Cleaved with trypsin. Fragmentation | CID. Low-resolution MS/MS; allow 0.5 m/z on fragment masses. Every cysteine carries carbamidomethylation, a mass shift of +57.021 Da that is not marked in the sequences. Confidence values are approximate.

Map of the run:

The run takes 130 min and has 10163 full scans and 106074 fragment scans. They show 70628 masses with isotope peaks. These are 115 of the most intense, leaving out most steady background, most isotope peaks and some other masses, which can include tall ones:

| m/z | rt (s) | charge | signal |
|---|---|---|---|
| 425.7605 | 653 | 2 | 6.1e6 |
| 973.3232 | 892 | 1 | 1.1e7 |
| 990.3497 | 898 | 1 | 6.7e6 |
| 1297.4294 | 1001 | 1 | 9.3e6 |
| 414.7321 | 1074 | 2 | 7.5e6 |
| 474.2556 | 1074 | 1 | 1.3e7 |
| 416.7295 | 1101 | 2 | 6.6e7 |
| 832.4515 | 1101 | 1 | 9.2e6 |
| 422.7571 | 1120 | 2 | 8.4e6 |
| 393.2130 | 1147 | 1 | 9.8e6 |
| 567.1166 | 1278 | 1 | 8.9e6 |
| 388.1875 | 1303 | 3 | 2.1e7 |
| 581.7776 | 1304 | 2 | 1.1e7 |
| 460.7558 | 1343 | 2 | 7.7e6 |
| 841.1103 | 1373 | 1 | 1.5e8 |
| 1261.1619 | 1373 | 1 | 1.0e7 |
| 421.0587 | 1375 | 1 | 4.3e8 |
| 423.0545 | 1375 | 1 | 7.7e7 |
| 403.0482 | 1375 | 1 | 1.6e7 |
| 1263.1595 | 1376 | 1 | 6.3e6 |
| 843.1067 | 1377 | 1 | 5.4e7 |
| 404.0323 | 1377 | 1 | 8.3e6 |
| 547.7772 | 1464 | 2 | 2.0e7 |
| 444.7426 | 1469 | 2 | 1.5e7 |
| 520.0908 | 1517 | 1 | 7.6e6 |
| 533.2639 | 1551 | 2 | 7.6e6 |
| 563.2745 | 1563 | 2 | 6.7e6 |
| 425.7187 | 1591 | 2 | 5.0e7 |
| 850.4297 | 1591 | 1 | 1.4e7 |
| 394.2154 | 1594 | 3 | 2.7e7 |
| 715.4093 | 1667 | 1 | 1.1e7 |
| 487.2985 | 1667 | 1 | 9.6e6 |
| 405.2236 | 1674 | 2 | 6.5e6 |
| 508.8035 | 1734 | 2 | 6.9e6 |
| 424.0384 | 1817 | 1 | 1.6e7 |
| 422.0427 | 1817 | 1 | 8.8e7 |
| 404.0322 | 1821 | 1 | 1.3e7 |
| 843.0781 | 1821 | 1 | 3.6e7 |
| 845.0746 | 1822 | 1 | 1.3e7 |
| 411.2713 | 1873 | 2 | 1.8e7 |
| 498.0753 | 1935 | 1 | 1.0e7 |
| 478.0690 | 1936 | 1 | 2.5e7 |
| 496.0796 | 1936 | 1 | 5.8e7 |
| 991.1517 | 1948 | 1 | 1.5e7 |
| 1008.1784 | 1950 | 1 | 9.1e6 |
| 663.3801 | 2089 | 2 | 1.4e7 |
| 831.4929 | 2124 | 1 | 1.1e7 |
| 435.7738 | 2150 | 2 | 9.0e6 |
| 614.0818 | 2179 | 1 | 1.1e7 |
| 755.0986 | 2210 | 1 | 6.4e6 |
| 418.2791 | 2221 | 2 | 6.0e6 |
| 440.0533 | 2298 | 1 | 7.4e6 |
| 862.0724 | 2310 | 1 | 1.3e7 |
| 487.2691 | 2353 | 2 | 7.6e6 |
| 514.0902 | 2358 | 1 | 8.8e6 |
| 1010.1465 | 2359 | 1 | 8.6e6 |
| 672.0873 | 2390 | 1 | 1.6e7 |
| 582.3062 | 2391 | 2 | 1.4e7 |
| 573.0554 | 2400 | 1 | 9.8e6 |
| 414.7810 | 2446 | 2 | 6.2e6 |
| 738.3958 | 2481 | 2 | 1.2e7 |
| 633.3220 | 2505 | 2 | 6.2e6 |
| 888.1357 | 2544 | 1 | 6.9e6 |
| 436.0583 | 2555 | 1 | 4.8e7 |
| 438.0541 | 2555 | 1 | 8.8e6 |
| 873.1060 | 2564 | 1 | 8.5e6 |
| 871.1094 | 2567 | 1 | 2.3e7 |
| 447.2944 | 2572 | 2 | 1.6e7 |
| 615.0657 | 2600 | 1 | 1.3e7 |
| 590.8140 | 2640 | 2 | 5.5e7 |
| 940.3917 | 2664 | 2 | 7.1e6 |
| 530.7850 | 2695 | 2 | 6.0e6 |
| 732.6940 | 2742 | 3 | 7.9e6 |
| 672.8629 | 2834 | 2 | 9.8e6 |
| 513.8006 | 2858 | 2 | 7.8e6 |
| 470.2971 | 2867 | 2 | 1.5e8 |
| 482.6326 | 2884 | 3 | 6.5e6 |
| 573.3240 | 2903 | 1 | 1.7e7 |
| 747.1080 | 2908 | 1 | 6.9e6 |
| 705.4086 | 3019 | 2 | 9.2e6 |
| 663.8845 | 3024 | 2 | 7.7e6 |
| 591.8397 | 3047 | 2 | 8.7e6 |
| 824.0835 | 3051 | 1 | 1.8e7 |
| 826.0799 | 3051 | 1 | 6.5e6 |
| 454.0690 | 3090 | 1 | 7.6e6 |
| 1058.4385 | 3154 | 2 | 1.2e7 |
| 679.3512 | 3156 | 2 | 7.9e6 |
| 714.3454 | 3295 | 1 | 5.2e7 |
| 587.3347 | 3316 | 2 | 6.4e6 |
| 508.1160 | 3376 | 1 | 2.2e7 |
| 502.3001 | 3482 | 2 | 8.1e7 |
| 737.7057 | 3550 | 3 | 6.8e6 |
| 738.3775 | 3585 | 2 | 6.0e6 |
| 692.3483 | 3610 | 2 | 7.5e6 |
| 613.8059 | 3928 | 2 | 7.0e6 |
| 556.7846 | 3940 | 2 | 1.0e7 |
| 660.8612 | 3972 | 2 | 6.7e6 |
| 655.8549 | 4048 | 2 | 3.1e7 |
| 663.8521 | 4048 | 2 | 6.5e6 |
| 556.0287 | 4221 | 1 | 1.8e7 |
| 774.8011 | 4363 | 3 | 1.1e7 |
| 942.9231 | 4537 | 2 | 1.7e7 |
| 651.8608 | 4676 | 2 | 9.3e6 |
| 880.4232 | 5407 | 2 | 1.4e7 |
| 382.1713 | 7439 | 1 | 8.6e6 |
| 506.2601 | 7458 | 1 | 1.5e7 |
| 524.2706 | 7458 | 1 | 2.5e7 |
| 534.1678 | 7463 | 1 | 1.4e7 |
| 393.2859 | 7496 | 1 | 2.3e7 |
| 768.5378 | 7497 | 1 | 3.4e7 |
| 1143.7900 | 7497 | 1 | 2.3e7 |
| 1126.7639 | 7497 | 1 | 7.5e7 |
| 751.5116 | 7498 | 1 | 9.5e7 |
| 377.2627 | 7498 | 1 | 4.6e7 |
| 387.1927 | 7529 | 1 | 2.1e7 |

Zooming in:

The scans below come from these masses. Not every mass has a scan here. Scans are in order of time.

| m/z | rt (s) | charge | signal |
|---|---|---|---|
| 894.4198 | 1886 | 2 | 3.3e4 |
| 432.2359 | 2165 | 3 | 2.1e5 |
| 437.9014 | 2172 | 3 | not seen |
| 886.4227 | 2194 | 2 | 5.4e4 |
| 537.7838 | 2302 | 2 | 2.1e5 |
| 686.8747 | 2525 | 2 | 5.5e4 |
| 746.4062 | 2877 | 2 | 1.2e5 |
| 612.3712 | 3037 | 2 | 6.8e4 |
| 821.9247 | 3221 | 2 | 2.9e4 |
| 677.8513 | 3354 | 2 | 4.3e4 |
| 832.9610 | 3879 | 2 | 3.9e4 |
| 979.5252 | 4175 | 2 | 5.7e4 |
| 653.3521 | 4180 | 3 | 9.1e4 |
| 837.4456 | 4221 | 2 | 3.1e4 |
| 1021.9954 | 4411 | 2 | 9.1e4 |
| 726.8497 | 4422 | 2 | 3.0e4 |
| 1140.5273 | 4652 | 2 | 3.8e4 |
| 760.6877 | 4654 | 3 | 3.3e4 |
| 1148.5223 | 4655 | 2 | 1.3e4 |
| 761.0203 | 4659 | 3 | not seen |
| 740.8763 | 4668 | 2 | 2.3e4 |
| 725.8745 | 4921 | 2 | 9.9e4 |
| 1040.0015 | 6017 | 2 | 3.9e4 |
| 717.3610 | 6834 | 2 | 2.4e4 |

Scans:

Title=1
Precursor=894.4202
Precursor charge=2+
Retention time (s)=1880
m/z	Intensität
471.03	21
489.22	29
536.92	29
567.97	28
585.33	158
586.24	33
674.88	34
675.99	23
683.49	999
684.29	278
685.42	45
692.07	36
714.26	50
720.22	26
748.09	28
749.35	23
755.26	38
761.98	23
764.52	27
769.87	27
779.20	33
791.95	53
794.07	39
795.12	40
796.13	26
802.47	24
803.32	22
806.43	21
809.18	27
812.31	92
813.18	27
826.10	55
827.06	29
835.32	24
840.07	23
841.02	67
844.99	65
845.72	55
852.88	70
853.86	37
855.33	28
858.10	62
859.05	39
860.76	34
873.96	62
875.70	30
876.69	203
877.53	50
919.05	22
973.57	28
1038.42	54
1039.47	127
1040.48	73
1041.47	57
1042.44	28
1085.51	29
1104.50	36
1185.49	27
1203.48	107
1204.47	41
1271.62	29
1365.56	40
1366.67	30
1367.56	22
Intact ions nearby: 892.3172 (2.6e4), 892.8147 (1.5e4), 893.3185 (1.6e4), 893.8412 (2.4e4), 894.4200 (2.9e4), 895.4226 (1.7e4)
Top candidate: VM[Oxidation]GAAADASDGAAVPANAGR
Posterior probability: 0.90
Alternatives: none
Interpreted peaks:
a6	489.22
y6	585.33
y6 isotope	586.24
y8	755.26
y12	1085.51
b13	1104.50
b14-H2O	1185.49
b14	1203.48
b14 isotope	1204.47
y14	1271.62

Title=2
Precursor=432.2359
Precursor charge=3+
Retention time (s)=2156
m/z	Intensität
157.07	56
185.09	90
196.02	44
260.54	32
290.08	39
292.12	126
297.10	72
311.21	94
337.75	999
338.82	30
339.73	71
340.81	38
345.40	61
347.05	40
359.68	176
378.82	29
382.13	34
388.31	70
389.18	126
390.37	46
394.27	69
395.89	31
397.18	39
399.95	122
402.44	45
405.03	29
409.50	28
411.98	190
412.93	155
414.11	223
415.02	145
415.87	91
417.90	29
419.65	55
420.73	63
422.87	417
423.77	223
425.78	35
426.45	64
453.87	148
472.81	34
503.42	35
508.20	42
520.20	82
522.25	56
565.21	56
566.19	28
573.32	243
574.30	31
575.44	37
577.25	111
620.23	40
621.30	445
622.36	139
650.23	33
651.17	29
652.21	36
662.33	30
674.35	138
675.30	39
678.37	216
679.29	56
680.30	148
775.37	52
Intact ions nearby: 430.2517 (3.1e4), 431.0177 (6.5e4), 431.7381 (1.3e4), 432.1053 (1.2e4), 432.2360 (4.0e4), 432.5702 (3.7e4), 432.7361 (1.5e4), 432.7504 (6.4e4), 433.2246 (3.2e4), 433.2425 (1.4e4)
Top candidate: VTHAVLPGMVDR
Posterior probability: 0.99
Alternatives: none
Interpreted peaks:
y1-H2O	157.07
y2	290.08
b6²⁺	311.21
y6²⁺	337.75
b7²⁺	359.68
b8²⁺	388.31
y3	389.18
y3 isotope	390.37
y7²⁺	394.27
b9²⁺	453.87
b5	508.20
y4	520.20
y5	577.25
b6	621.30
b6 isotope	622.36
y6	674.35
y6 isotope	675.30
b8	775.37

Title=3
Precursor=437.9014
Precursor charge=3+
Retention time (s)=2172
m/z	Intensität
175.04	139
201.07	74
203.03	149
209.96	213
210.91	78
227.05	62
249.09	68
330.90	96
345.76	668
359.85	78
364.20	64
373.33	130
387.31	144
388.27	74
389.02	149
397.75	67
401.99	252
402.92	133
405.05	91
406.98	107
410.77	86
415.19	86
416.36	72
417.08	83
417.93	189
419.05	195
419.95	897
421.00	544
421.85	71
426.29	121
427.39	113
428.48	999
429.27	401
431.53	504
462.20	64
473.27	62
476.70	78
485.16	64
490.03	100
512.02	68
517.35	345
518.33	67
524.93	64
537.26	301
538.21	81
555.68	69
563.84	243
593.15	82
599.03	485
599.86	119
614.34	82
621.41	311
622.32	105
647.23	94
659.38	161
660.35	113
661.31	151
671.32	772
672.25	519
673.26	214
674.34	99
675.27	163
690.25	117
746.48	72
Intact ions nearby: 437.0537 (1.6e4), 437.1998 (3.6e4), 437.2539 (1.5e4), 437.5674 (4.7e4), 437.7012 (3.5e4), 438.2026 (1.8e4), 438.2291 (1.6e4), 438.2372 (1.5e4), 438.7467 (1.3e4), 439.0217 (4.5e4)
Top candidate: VTHAVLPGM[Oxidation]VDR isolated at M+1
Posterior probability: 0.99
Alternatives: none
Interpreted peaks:
y1	175.04
b2	201.07
y6²⁺	345.76
b7²⁺	359.85
y3	389.02
parent-H2O³⁺	431.53
y10²⁺	555.68
y5	593.15
b6	621.41
b6 isotope	622.32
y6	690.25

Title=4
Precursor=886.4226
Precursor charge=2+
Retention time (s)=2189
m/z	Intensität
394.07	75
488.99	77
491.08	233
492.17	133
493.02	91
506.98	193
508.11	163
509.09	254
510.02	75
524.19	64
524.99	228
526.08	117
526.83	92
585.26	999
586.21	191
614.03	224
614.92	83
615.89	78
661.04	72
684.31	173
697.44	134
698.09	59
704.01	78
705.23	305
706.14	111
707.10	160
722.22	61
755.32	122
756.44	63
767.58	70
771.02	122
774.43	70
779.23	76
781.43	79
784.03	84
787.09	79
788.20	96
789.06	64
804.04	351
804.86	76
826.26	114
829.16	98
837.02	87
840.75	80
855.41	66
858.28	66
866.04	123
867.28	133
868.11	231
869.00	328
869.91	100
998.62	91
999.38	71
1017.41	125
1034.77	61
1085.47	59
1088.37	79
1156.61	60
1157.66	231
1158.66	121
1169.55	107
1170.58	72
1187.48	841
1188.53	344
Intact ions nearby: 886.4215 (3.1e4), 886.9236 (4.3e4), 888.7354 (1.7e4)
Compared with scan 1, the neutral mass is about 16.00 Da lighter. Recurring here: scan 1's y6, y8 and y12. Shifted by that mass: that scan's b13 to 1088.37, b14 to 1187.48.
Top candidate: VMGAAADASDGAAVPANAGR
Posterior probability: 0.99
Alternatives: none
Interpreted peaks:
y6	585.26
y6 isotope	586.21
y7	684.31
y8	755.32
b9	774.43
y19²⁺	837.02
b12	1017.41
y12	1085.47
b13	1088.37
y13	1156.61
b14-H2O	1169.55
b14-H2O isotope	1170.58
b14	1187.48
b14 isotope	1188.53

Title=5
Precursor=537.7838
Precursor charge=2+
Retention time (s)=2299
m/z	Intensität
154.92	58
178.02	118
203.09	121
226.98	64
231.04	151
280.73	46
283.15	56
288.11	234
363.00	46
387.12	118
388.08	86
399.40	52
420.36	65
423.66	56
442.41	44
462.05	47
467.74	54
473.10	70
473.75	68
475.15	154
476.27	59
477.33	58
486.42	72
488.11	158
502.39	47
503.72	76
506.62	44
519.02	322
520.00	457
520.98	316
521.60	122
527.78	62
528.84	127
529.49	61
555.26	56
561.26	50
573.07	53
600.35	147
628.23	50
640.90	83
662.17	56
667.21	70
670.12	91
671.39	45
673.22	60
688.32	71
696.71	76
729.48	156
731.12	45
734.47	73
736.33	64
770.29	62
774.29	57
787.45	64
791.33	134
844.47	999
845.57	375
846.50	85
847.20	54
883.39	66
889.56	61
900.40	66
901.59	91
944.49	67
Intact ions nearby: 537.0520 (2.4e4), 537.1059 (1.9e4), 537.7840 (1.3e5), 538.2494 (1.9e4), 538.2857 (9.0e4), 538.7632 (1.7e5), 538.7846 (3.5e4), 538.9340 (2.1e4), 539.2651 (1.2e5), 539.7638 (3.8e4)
Top candidate: VMDENVVIR
Posterior probability: 0.99
Alternatives: none
Interpreted peaks:
a2	203.09
b2	231.04
y2	288.11
y3	387.12
b4	475.15
b4 isotope	476.27
y4	486.42
y8²⁺	488.11
parent-H2O²⁺	528.84
y5	600.35
b6-H2O	670.12
b6	688.32
y6	729.48
b7-NH3	770.29
b7	787.45
y7	844.47
y7 isotope	845.57
b8-NH3	883.39
b8	900.40

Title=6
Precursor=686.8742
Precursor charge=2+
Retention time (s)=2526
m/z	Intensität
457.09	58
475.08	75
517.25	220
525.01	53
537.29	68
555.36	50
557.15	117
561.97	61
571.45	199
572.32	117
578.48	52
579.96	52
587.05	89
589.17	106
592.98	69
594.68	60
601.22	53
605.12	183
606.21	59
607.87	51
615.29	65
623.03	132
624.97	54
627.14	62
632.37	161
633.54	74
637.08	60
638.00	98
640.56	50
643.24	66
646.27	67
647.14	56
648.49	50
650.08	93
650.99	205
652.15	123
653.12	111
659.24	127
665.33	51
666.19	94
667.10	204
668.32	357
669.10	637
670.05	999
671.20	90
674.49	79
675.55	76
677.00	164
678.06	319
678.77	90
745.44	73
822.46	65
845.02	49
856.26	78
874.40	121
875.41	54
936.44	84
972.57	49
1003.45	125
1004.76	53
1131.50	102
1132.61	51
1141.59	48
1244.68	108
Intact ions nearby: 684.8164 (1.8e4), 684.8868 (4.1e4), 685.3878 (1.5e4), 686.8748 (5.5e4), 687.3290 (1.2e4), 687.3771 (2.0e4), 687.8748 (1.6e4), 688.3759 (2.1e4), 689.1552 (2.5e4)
Top candidate: KLQEELDSVVGR
Posterior probability: 0.99
Alternatives: none
Interpreted peaks:
y5	517.25
b10²⁺	571.45
y6-NH3	615.29
y11²⁺	623.03
y6	632.37
y6 isotope	633.54
parent-H2O²⁺	678.06
y7	745.44
y8	874.40
y8 isotope	875.41
y9	1003.45
y10	1131.50
y10 isotope	1132.61
b10	1141.59
y11	1244.68

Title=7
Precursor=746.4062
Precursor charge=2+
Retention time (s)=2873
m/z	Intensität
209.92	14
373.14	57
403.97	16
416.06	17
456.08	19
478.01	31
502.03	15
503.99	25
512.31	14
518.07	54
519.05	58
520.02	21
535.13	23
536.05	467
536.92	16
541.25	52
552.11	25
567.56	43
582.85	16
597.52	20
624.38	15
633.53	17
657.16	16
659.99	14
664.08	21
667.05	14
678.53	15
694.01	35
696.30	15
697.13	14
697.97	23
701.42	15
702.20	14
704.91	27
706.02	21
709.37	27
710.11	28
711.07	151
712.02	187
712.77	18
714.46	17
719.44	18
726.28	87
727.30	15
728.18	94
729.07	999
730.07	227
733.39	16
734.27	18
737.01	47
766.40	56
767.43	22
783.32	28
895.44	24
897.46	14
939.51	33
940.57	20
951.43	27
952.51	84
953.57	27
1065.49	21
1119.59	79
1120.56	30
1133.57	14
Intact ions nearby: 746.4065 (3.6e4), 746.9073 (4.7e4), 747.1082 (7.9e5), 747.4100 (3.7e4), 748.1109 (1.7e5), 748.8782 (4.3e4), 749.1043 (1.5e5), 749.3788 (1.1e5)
Top candidate: LLAELGEGPAPAPEK
Posterior probability: 0.90
Alternatives: none
Interpreted peaks:
y3	373.14
y5	541.25
y7	709.37
b7	726.28
b7 isotope	727.30
y8	766.40
y8 isotope	767.43
b8	783.32
y9	895.44
b10	951.43
y10	952.51
y10 isotope	953.57
y11	1065.49
b12	1119.59
b12 isotope	1120.56

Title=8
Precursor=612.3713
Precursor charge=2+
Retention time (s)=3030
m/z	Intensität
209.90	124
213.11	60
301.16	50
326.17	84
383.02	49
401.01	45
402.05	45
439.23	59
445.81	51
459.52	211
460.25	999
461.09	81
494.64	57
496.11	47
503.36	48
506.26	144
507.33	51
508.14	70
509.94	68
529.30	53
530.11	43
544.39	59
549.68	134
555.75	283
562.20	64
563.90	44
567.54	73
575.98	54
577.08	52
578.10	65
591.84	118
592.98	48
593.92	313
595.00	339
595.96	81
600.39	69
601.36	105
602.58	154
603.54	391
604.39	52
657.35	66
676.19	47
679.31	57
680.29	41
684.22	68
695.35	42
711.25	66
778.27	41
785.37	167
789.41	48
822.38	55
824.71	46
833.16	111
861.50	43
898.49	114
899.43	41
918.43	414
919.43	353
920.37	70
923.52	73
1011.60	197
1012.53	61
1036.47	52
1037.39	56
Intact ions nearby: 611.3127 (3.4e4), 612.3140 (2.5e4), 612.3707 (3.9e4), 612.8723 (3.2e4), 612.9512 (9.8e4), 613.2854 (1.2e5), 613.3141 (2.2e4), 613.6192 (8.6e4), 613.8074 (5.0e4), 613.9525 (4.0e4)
Top candidate: IVLLQQVEGPK
Posterior probability: 0.99
Alternatives: none
Interpreted peaks:
b2	213.11
y3	301.16
b3	326.17
b4	439.23
y9²⁺	506.26
y5	529.30
y10²⁺	555.75
parent-H2O²⁺	603.54
y6	657.35
b6	695.35
y7	785.37
y8	898.49
y8 isotope	899.43
b8	923.52
y9	1011.60
y9 isotope	1012.53

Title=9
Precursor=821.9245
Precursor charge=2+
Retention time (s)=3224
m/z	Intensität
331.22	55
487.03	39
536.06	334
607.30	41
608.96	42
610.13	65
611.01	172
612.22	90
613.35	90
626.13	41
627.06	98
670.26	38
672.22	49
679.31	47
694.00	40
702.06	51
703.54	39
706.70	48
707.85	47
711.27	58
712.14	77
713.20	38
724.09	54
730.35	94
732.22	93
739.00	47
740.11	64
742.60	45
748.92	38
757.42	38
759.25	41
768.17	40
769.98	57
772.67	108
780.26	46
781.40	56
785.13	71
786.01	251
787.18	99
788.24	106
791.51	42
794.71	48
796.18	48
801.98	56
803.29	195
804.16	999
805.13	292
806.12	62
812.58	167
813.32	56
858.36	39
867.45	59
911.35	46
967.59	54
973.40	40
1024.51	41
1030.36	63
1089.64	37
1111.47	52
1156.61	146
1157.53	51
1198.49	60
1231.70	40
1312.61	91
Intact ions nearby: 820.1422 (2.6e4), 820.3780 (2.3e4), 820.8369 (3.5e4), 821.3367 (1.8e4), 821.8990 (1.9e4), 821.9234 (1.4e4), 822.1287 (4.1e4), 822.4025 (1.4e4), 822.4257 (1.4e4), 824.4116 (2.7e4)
Top candidate: AQVIFLDGEGPANPSK
Posterior probability: 0.99
Alternatives: none
Interpreted peaks:
y3	331.22
y7	670.26
b6	672.22
a7	759.25
y8-H2O	781.40
parent-H2O²⁺	812.58
b9	973.40
b10	1030.36
b12	1198.49
b13	1312.61

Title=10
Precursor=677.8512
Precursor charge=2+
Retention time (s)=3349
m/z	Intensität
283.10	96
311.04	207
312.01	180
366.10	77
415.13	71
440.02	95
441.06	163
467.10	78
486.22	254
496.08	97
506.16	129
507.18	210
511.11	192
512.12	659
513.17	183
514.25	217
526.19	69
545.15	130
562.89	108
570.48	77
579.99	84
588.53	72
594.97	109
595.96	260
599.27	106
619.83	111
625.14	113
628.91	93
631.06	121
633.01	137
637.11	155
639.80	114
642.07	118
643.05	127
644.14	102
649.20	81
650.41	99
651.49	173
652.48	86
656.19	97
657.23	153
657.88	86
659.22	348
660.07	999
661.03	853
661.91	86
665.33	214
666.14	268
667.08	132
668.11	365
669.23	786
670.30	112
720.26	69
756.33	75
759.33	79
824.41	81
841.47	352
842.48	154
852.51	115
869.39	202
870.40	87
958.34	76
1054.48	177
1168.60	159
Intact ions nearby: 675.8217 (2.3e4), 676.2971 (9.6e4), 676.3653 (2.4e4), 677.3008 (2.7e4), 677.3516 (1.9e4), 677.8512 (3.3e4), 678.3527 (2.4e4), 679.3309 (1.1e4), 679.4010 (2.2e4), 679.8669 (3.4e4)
Top candidate: SAELIGNAIANNPA
Posterior probability: 0.99
Alternatives: none
Interpreted peaks:
y3-H2O	283.10
y4	415.13
y5	486.22
b5	514.25
y6	599.27
parent-H2O²⁺	669.23
y7	670.30
b8	756.33
y9-NH3	824.41
y9	841.47
y9 isotope	842.48
b9-NH3	852.51
b9	869.39
b9 isotope	870.40
b11	1054.48
b12	1168.60

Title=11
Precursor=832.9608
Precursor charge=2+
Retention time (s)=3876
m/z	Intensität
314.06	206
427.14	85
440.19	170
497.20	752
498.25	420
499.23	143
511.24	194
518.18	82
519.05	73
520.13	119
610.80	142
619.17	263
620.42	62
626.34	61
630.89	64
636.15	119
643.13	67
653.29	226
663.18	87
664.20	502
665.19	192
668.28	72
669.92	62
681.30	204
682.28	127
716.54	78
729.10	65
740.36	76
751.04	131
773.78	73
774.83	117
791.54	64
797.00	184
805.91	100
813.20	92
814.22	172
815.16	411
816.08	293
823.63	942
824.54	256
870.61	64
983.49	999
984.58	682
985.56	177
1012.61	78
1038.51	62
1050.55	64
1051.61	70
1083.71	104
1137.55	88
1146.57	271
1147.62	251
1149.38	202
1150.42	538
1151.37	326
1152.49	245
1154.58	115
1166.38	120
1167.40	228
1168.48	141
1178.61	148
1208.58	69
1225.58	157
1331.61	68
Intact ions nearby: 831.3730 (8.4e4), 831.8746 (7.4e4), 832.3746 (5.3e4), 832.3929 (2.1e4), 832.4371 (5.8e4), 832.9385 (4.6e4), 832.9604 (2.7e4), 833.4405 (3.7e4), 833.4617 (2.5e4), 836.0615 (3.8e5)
Top candidate: IEMIGANLGLAAAPAPR
Posterior probability: 0.99
Alternatives: none
Interpreted peaks:
y4	440.19
y5	511.24
y7	653.29
b7	729.10
b10	1012.61
y11	1050.55
b11	1083.71
b12-NH3	1137.55
b12	1154.58
y13	1178.61
b13-NH3	1208.58
b13	1225.58

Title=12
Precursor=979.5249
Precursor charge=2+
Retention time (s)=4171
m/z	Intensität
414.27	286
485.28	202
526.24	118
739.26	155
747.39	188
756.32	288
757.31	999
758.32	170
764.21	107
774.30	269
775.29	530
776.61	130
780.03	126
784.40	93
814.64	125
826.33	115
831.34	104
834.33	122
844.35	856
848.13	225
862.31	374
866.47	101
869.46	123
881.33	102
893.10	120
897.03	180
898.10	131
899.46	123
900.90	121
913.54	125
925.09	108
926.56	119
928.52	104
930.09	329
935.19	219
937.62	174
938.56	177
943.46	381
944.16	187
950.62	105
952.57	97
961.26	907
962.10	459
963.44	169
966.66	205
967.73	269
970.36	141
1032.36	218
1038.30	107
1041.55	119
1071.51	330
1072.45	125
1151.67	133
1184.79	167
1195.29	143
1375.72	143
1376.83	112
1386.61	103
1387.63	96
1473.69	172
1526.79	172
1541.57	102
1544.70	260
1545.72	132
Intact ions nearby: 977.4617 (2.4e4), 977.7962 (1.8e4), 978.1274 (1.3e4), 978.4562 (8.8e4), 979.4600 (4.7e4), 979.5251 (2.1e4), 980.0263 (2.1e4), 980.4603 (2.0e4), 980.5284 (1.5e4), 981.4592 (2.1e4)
Top candidate: SASNVITTITADDLAAPGLK
Posterior probability: 0.90
Alternatives: none
Interpreted peaks:
y4	414.27
y5	485.28
b8-H2O	756.32
b8-NH3	757.31
b8-NH3 isotope	758.32
b8	774.30
y8	784.40
b9-H2O	869.46
y9	899.46
b11-H2O	1041.55
y11	1071.51
y11 isotope	1072.45
y14	1386.61
y14 isotope	1387.63
b15	1473.69
b16-H2O	1526.79
b16	1544.70
b16 isotope	1545.72

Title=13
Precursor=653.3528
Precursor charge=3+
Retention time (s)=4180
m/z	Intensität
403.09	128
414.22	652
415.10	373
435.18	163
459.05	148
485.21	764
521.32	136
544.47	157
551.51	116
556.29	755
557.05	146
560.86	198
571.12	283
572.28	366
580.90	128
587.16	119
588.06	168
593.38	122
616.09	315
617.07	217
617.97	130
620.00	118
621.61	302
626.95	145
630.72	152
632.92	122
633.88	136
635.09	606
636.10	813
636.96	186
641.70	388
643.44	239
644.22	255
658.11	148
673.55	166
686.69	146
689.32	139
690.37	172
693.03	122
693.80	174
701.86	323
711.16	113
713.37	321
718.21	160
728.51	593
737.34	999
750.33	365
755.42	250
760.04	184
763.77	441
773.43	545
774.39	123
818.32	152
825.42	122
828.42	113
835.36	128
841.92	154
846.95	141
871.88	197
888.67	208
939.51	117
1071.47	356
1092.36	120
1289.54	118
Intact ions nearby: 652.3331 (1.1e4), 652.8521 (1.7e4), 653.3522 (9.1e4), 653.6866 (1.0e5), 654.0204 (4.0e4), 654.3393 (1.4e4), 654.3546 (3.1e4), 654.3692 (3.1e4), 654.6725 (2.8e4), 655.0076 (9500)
Same neutral mass as scan 12, at another charge and at about the same time. The peaks in common include that scan's y4, y5 and y11.
Top candidate: SASNVITTITADDLAAPGLK
Posterior probability: 0.90
Alternatives: none
Interpreted peaks:
y4	414.22
y5	485.21
b11-H2O²⁺	521.32
y6	556.29
b6	572.28
b12²⁺	588.06
y13²⁺	643.44
b14-H2O²⁺	693.03
y14²⁺	693.80
b14²⁺	701.86
b15-H2O²⁺	728.51
b15²⁺	737.34
y15²⁺	750.33
b16-H2O²⁺	763.77
y11	1071.47
b13	1289.54

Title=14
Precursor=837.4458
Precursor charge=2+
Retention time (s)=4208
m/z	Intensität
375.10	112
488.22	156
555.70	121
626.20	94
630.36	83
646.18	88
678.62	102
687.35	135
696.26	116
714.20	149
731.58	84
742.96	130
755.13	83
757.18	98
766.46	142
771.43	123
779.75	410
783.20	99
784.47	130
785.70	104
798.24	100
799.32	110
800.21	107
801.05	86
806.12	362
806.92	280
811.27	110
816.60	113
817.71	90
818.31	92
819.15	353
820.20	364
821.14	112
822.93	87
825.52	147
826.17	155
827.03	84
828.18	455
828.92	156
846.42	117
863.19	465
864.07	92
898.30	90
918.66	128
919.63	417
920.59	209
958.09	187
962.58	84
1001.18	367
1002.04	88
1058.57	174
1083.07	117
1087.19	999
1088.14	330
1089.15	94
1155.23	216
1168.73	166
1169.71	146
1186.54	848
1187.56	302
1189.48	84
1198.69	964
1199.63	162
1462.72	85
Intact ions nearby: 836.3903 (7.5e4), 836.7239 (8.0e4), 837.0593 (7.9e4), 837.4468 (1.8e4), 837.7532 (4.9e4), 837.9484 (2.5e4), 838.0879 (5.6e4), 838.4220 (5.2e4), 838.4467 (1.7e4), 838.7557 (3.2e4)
Top candidate: VFQLPATASLDDIAGR
Posterior probability: 0.60
Alternatives: none
Interpreted peaks:
b3	375.10
b4	488.22
y6	646.18
b7	757.18
y8	846.42
y12	1186.54
y12 isotope	1187.56

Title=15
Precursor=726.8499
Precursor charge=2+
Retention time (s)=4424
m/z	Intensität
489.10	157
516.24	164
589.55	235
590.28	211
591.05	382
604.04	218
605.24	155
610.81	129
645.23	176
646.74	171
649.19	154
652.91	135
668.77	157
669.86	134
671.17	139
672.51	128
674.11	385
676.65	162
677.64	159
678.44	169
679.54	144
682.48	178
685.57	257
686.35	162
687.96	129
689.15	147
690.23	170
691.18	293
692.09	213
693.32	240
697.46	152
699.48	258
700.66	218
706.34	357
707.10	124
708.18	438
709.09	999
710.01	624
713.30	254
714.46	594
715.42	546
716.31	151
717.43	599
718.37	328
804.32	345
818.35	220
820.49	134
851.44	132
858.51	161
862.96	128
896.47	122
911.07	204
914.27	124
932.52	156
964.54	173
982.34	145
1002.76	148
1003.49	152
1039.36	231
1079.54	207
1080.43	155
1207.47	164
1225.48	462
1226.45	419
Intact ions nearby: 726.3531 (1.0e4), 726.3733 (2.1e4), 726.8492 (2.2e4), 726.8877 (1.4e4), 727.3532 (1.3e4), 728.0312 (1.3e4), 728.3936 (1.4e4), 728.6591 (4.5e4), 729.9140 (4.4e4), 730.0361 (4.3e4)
Top candidate: MEIFQSLDGWAR
Posterior probability: 0.99
Alternatives: none
Interpreted peaks:
y4	489.10
y5	604.04
b5	649.19
y6	717.43
y6 isotope	718.37
y7	804.32
y8	932.52
b8	964.54
b9-H2O	1003.49
y9	1079.54
y9 isotope	1080.43
b10	1207.47

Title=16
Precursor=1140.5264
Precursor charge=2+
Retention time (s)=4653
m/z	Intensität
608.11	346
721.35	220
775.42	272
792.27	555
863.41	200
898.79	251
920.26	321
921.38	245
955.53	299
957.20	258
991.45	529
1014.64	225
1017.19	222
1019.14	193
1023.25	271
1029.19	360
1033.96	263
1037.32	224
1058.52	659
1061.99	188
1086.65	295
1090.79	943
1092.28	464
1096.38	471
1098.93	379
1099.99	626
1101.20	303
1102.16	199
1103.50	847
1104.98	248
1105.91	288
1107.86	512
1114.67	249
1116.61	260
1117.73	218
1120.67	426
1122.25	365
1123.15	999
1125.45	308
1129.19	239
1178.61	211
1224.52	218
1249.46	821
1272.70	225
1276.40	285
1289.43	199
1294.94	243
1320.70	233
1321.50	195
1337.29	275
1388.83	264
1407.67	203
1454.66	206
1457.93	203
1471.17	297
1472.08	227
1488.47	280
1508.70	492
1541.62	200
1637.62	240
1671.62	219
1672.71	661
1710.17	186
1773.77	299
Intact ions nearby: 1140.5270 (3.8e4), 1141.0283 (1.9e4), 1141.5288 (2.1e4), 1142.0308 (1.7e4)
Top candidate: GFGFVTYTSAEEAGAAITGMDGK
Posterior probability: 0.99
Alternatives: none
Interpreted peaks:
y6	608.11
y7	721.35
y8	792.27
y9	863.41
y10	920.26
y11	991.45
y12	1120.67
y13	1249.46
b12	1289.43
y14	1320.70
y14 isotope	1321.50
y15	1407.67
b15	1488.47
y16	1508.70
b16-H2O	1541.62
y17	1671.62
b17	1672.71
b18	1773.77

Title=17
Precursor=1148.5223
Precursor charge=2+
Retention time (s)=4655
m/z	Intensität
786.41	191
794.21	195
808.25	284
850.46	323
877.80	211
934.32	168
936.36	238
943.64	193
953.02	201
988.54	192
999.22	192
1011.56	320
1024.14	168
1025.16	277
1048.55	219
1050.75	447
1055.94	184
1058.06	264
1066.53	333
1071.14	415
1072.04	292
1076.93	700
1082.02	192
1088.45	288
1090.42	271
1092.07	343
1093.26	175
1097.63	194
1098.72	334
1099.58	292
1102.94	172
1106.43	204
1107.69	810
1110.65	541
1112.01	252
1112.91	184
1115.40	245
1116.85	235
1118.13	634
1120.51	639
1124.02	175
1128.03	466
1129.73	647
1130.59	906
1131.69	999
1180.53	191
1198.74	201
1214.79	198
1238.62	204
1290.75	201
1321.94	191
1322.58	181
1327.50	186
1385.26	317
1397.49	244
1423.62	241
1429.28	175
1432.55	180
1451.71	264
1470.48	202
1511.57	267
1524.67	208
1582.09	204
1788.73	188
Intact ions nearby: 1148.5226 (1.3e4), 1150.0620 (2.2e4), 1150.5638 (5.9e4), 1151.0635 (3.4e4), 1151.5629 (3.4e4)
Relative to scan 16, this peptide measures about 15.99 Da heavier. Moved by the same mass: scan 16's y8 to 808.25, y10 to 936.36, y15 to 1423.62, y16 to 1524.67.
Top candidate: GFGFVTYTSAEEAGAAITGM[Oxidation]DGK
Posterior probability: 0.60
Alternatives: none
Interpreted peaks:
y8	808.25
y10	936.36
y22²⁺	1120.51
y15	1423.62
y16	1524.67
y18	1788.73

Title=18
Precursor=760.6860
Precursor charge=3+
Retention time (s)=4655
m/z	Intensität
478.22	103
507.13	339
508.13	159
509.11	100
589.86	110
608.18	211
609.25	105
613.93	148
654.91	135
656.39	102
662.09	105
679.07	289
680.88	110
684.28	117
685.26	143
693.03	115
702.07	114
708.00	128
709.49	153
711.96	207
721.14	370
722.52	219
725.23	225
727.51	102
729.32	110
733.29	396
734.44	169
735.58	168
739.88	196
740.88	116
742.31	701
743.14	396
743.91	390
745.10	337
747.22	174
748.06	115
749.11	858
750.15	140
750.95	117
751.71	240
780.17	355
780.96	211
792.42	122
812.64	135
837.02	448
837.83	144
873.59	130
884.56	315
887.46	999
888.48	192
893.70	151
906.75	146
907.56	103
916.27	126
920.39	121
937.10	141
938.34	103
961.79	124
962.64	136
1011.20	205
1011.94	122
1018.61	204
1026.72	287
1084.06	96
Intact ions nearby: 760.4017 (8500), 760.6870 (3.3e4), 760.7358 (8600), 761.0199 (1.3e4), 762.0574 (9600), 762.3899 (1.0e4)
The same neutral mass as scan 16, in a different charge state and at about the same time. Recurring here: that scan's y6, y7, y8 and y10.
Top candidate: GFGFVTYTSAEEAGAAITGMDGK
Posterior probability: 0.65
Alternatives: GFGFVTFTSSEEAGAAITGMDGK (prob. 0.20)
Different peptides fit this precursor.
Interpreted peaks, taking the likeliest candidate:
y5	507.13
y6	608.18
b13²⁺	680.88
b14²⁺	709.49
y7	721.14
b16²⁺	780.17
y8	792.42
b17²⁺	837.02
y10	920.39

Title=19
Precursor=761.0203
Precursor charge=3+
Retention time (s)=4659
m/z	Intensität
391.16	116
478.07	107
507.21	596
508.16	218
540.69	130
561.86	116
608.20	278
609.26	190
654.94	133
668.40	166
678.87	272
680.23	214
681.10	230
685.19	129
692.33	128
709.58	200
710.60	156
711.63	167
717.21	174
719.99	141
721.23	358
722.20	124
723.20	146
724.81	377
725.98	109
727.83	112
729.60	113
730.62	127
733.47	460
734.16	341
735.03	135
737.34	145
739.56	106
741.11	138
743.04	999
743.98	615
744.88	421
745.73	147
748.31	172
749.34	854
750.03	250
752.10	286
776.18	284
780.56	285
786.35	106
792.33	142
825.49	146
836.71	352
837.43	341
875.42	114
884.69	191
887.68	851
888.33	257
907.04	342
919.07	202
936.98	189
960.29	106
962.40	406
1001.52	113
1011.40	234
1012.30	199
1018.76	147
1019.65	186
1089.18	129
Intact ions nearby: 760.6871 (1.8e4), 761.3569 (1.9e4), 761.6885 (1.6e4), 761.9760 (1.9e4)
Top candidate: GFGFVTYTSAEEAGAAITGMDGK isolated at M+1
Posterior probability: 0.90
Alternatives: none
Interpreted peaks:
b4-H2O	391.16
y5	507.21
y6	608.20
b14²⁺	709.58
y7	721.23
y7 isotope	722.20
b16²⁺	780.56
y8	792.33
y17²⁺ or b17²⁺	836.71
b18²⁺	887.68
b19-H2O²⁺	907.04
b9	960.29

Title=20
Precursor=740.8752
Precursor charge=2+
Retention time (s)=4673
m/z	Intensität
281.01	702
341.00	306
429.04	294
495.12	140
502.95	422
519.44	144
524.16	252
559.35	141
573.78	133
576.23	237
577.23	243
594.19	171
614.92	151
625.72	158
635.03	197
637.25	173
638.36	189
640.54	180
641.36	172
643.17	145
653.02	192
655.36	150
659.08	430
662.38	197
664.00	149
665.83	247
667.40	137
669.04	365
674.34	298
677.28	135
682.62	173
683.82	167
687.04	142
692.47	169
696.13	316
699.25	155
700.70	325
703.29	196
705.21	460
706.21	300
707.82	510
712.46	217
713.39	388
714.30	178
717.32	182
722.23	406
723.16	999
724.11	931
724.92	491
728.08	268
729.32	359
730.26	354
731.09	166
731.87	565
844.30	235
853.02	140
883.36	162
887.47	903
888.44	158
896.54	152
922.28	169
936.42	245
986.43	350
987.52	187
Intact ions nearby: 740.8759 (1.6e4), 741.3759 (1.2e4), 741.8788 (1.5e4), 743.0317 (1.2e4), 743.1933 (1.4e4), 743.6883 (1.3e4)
Top candidate: SLFFVYSLDYAR
Posterior probability: 0.99
Alternatives: none
Interpreted peaks:
b4	495.12
y4	524.16
b5-H2O	576.23
b5	594.19
y5	637.25
parent-H2O²⁺	731.87
b7	844.30
y7	887.47
y7 isotope	888.44
y8	986.43
y8 isotope	987.52

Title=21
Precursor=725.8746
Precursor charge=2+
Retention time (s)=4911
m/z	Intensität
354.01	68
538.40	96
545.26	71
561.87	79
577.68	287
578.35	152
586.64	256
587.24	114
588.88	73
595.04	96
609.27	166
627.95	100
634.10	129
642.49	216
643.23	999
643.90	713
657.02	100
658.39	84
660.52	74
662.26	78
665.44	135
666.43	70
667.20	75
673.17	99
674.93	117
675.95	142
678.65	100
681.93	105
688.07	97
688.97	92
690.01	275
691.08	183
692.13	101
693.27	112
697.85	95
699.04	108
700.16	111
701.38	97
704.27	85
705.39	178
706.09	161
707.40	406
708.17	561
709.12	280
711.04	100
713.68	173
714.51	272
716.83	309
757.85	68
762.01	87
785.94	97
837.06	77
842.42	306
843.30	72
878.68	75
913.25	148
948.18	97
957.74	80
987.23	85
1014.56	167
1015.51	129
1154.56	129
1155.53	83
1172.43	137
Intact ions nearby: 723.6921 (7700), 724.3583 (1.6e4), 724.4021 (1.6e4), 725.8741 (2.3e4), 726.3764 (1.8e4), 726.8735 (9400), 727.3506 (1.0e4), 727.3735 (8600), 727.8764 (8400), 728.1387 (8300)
Top candidate: QVVSEVAEATSALF
Posterior probability: 0.90
Alternatives: none
Interpreted peaks:
y5	538.40
y6	609.27
b6	642.49
parent-H2O²⁺	716.83
b8	842.42
b8 isotope	843.30
b10	1014.56
b10 isotope	1015.51
b12-H2O	1154.56
b12	1172.43

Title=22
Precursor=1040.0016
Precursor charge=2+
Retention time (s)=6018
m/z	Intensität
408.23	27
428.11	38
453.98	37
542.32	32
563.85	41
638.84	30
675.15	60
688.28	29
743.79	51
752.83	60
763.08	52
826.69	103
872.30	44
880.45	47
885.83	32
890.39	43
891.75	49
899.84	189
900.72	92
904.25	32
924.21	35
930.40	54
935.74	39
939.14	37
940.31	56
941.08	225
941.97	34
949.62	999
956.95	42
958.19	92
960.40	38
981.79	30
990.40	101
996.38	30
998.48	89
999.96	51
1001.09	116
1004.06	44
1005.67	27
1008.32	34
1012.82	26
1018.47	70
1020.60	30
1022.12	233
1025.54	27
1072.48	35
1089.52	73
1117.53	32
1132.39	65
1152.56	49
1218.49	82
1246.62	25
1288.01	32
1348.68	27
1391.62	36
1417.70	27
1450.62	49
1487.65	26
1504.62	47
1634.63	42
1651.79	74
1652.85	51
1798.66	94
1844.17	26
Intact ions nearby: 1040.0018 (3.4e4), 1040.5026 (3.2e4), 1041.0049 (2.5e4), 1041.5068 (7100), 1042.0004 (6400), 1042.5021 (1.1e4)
Top candidate: WFGGNLASGGAAGASSLFFVY
Posterior probability: 0.99
Alternatives: none
Interpreted peaks:
y3	428.11
b6	675.15
y5	688.28
b9-H2O	872.30
b9	890.39
b10-NH3	930.40
b20²⁺	949.62
y9	990.40
b11	1018.47
b12-NH3	1072.48
b12	1089.52
y11	1132.39
y13	1246.62
b16	1391.62
b17-NH3	1487.65
b17	1504.62
b18-NH3	1634.63
b18	1651.79
b18 isotope	1652.85
b19	1798.66

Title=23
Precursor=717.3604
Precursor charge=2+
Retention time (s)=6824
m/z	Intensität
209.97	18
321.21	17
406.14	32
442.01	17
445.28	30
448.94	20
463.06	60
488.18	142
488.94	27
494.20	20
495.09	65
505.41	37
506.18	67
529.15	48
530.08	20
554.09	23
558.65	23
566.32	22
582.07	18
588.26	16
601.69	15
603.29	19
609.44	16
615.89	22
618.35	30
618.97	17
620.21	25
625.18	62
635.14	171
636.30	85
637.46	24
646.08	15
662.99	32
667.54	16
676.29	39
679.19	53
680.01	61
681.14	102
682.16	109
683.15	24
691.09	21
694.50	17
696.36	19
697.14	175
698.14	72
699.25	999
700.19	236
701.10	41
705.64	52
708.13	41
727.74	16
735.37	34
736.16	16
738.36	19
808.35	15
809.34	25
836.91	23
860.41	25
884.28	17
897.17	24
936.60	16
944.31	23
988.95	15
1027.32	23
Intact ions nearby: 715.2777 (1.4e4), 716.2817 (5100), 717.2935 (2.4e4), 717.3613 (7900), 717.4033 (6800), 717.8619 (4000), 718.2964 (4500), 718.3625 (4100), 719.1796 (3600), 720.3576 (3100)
Top candidate: [Gln->pyro-Glu]-QVVSEVAEATSALF
Posterior probability: 0.60
Alternatives: none
Interpreted peaks:
b6	625.18
b7-NH3	679.19
y8	809.34

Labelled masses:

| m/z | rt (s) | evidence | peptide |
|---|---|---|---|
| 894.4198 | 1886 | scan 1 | VM[Oxidation]GAAADASDGAAVPANAGR |
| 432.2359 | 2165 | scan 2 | VTHAVLPGMVDR |
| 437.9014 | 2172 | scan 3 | VTHAVLPGM[Oxidation]VDR isolated at M+1 |
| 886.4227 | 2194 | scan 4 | VMGAAADASDGAAVPANAGR |
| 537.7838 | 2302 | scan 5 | VMDENVVIR |
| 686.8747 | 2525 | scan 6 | KLQEELDSVVGR |
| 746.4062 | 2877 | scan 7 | LLAELGEGPAPAPEK |
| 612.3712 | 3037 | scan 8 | IVLLQQVEGPK |
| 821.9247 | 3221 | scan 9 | AQVIFLDGEGPANPSK |
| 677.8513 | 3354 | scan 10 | SAELIGNAIANNPA |
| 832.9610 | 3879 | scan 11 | IEMIGANLGLAAAPAPR |
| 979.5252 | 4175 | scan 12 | SASNVITTITADDLAAPGLK |
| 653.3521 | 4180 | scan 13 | SASNVITTITADDLAAPGLK |
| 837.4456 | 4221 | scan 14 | VFQLPATASLDDIAGR (uncertain) |
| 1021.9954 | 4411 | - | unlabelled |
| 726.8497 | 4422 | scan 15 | MEIFQSLDGWAR |
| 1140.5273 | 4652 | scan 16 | GFGFVTYTSAEEAGAAITGMDGK |
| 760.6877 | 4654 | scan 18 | GFGFVTYTSAEEAGAAITGMDGK (uncertain) |
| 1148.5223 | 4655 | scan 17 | GFGFVTYTSAEEAGAAITGM[Oxidation]DGK (uncertain) |
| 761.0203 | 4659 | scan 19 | GFGFVTYTSAEEAGAAITGMDGK isolated at M+1 |
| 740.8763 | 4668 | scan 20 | SLFFVYSLDYAR |
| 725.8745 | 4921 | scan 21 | QVVSEVAEATSALF |
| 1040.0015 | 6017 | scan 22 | WFGGNLASGGAAGASSLFFVY |
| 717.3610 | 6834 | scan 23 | [Gln->pyro-Glu]-QVVSEVAEATSALF (uncertain) |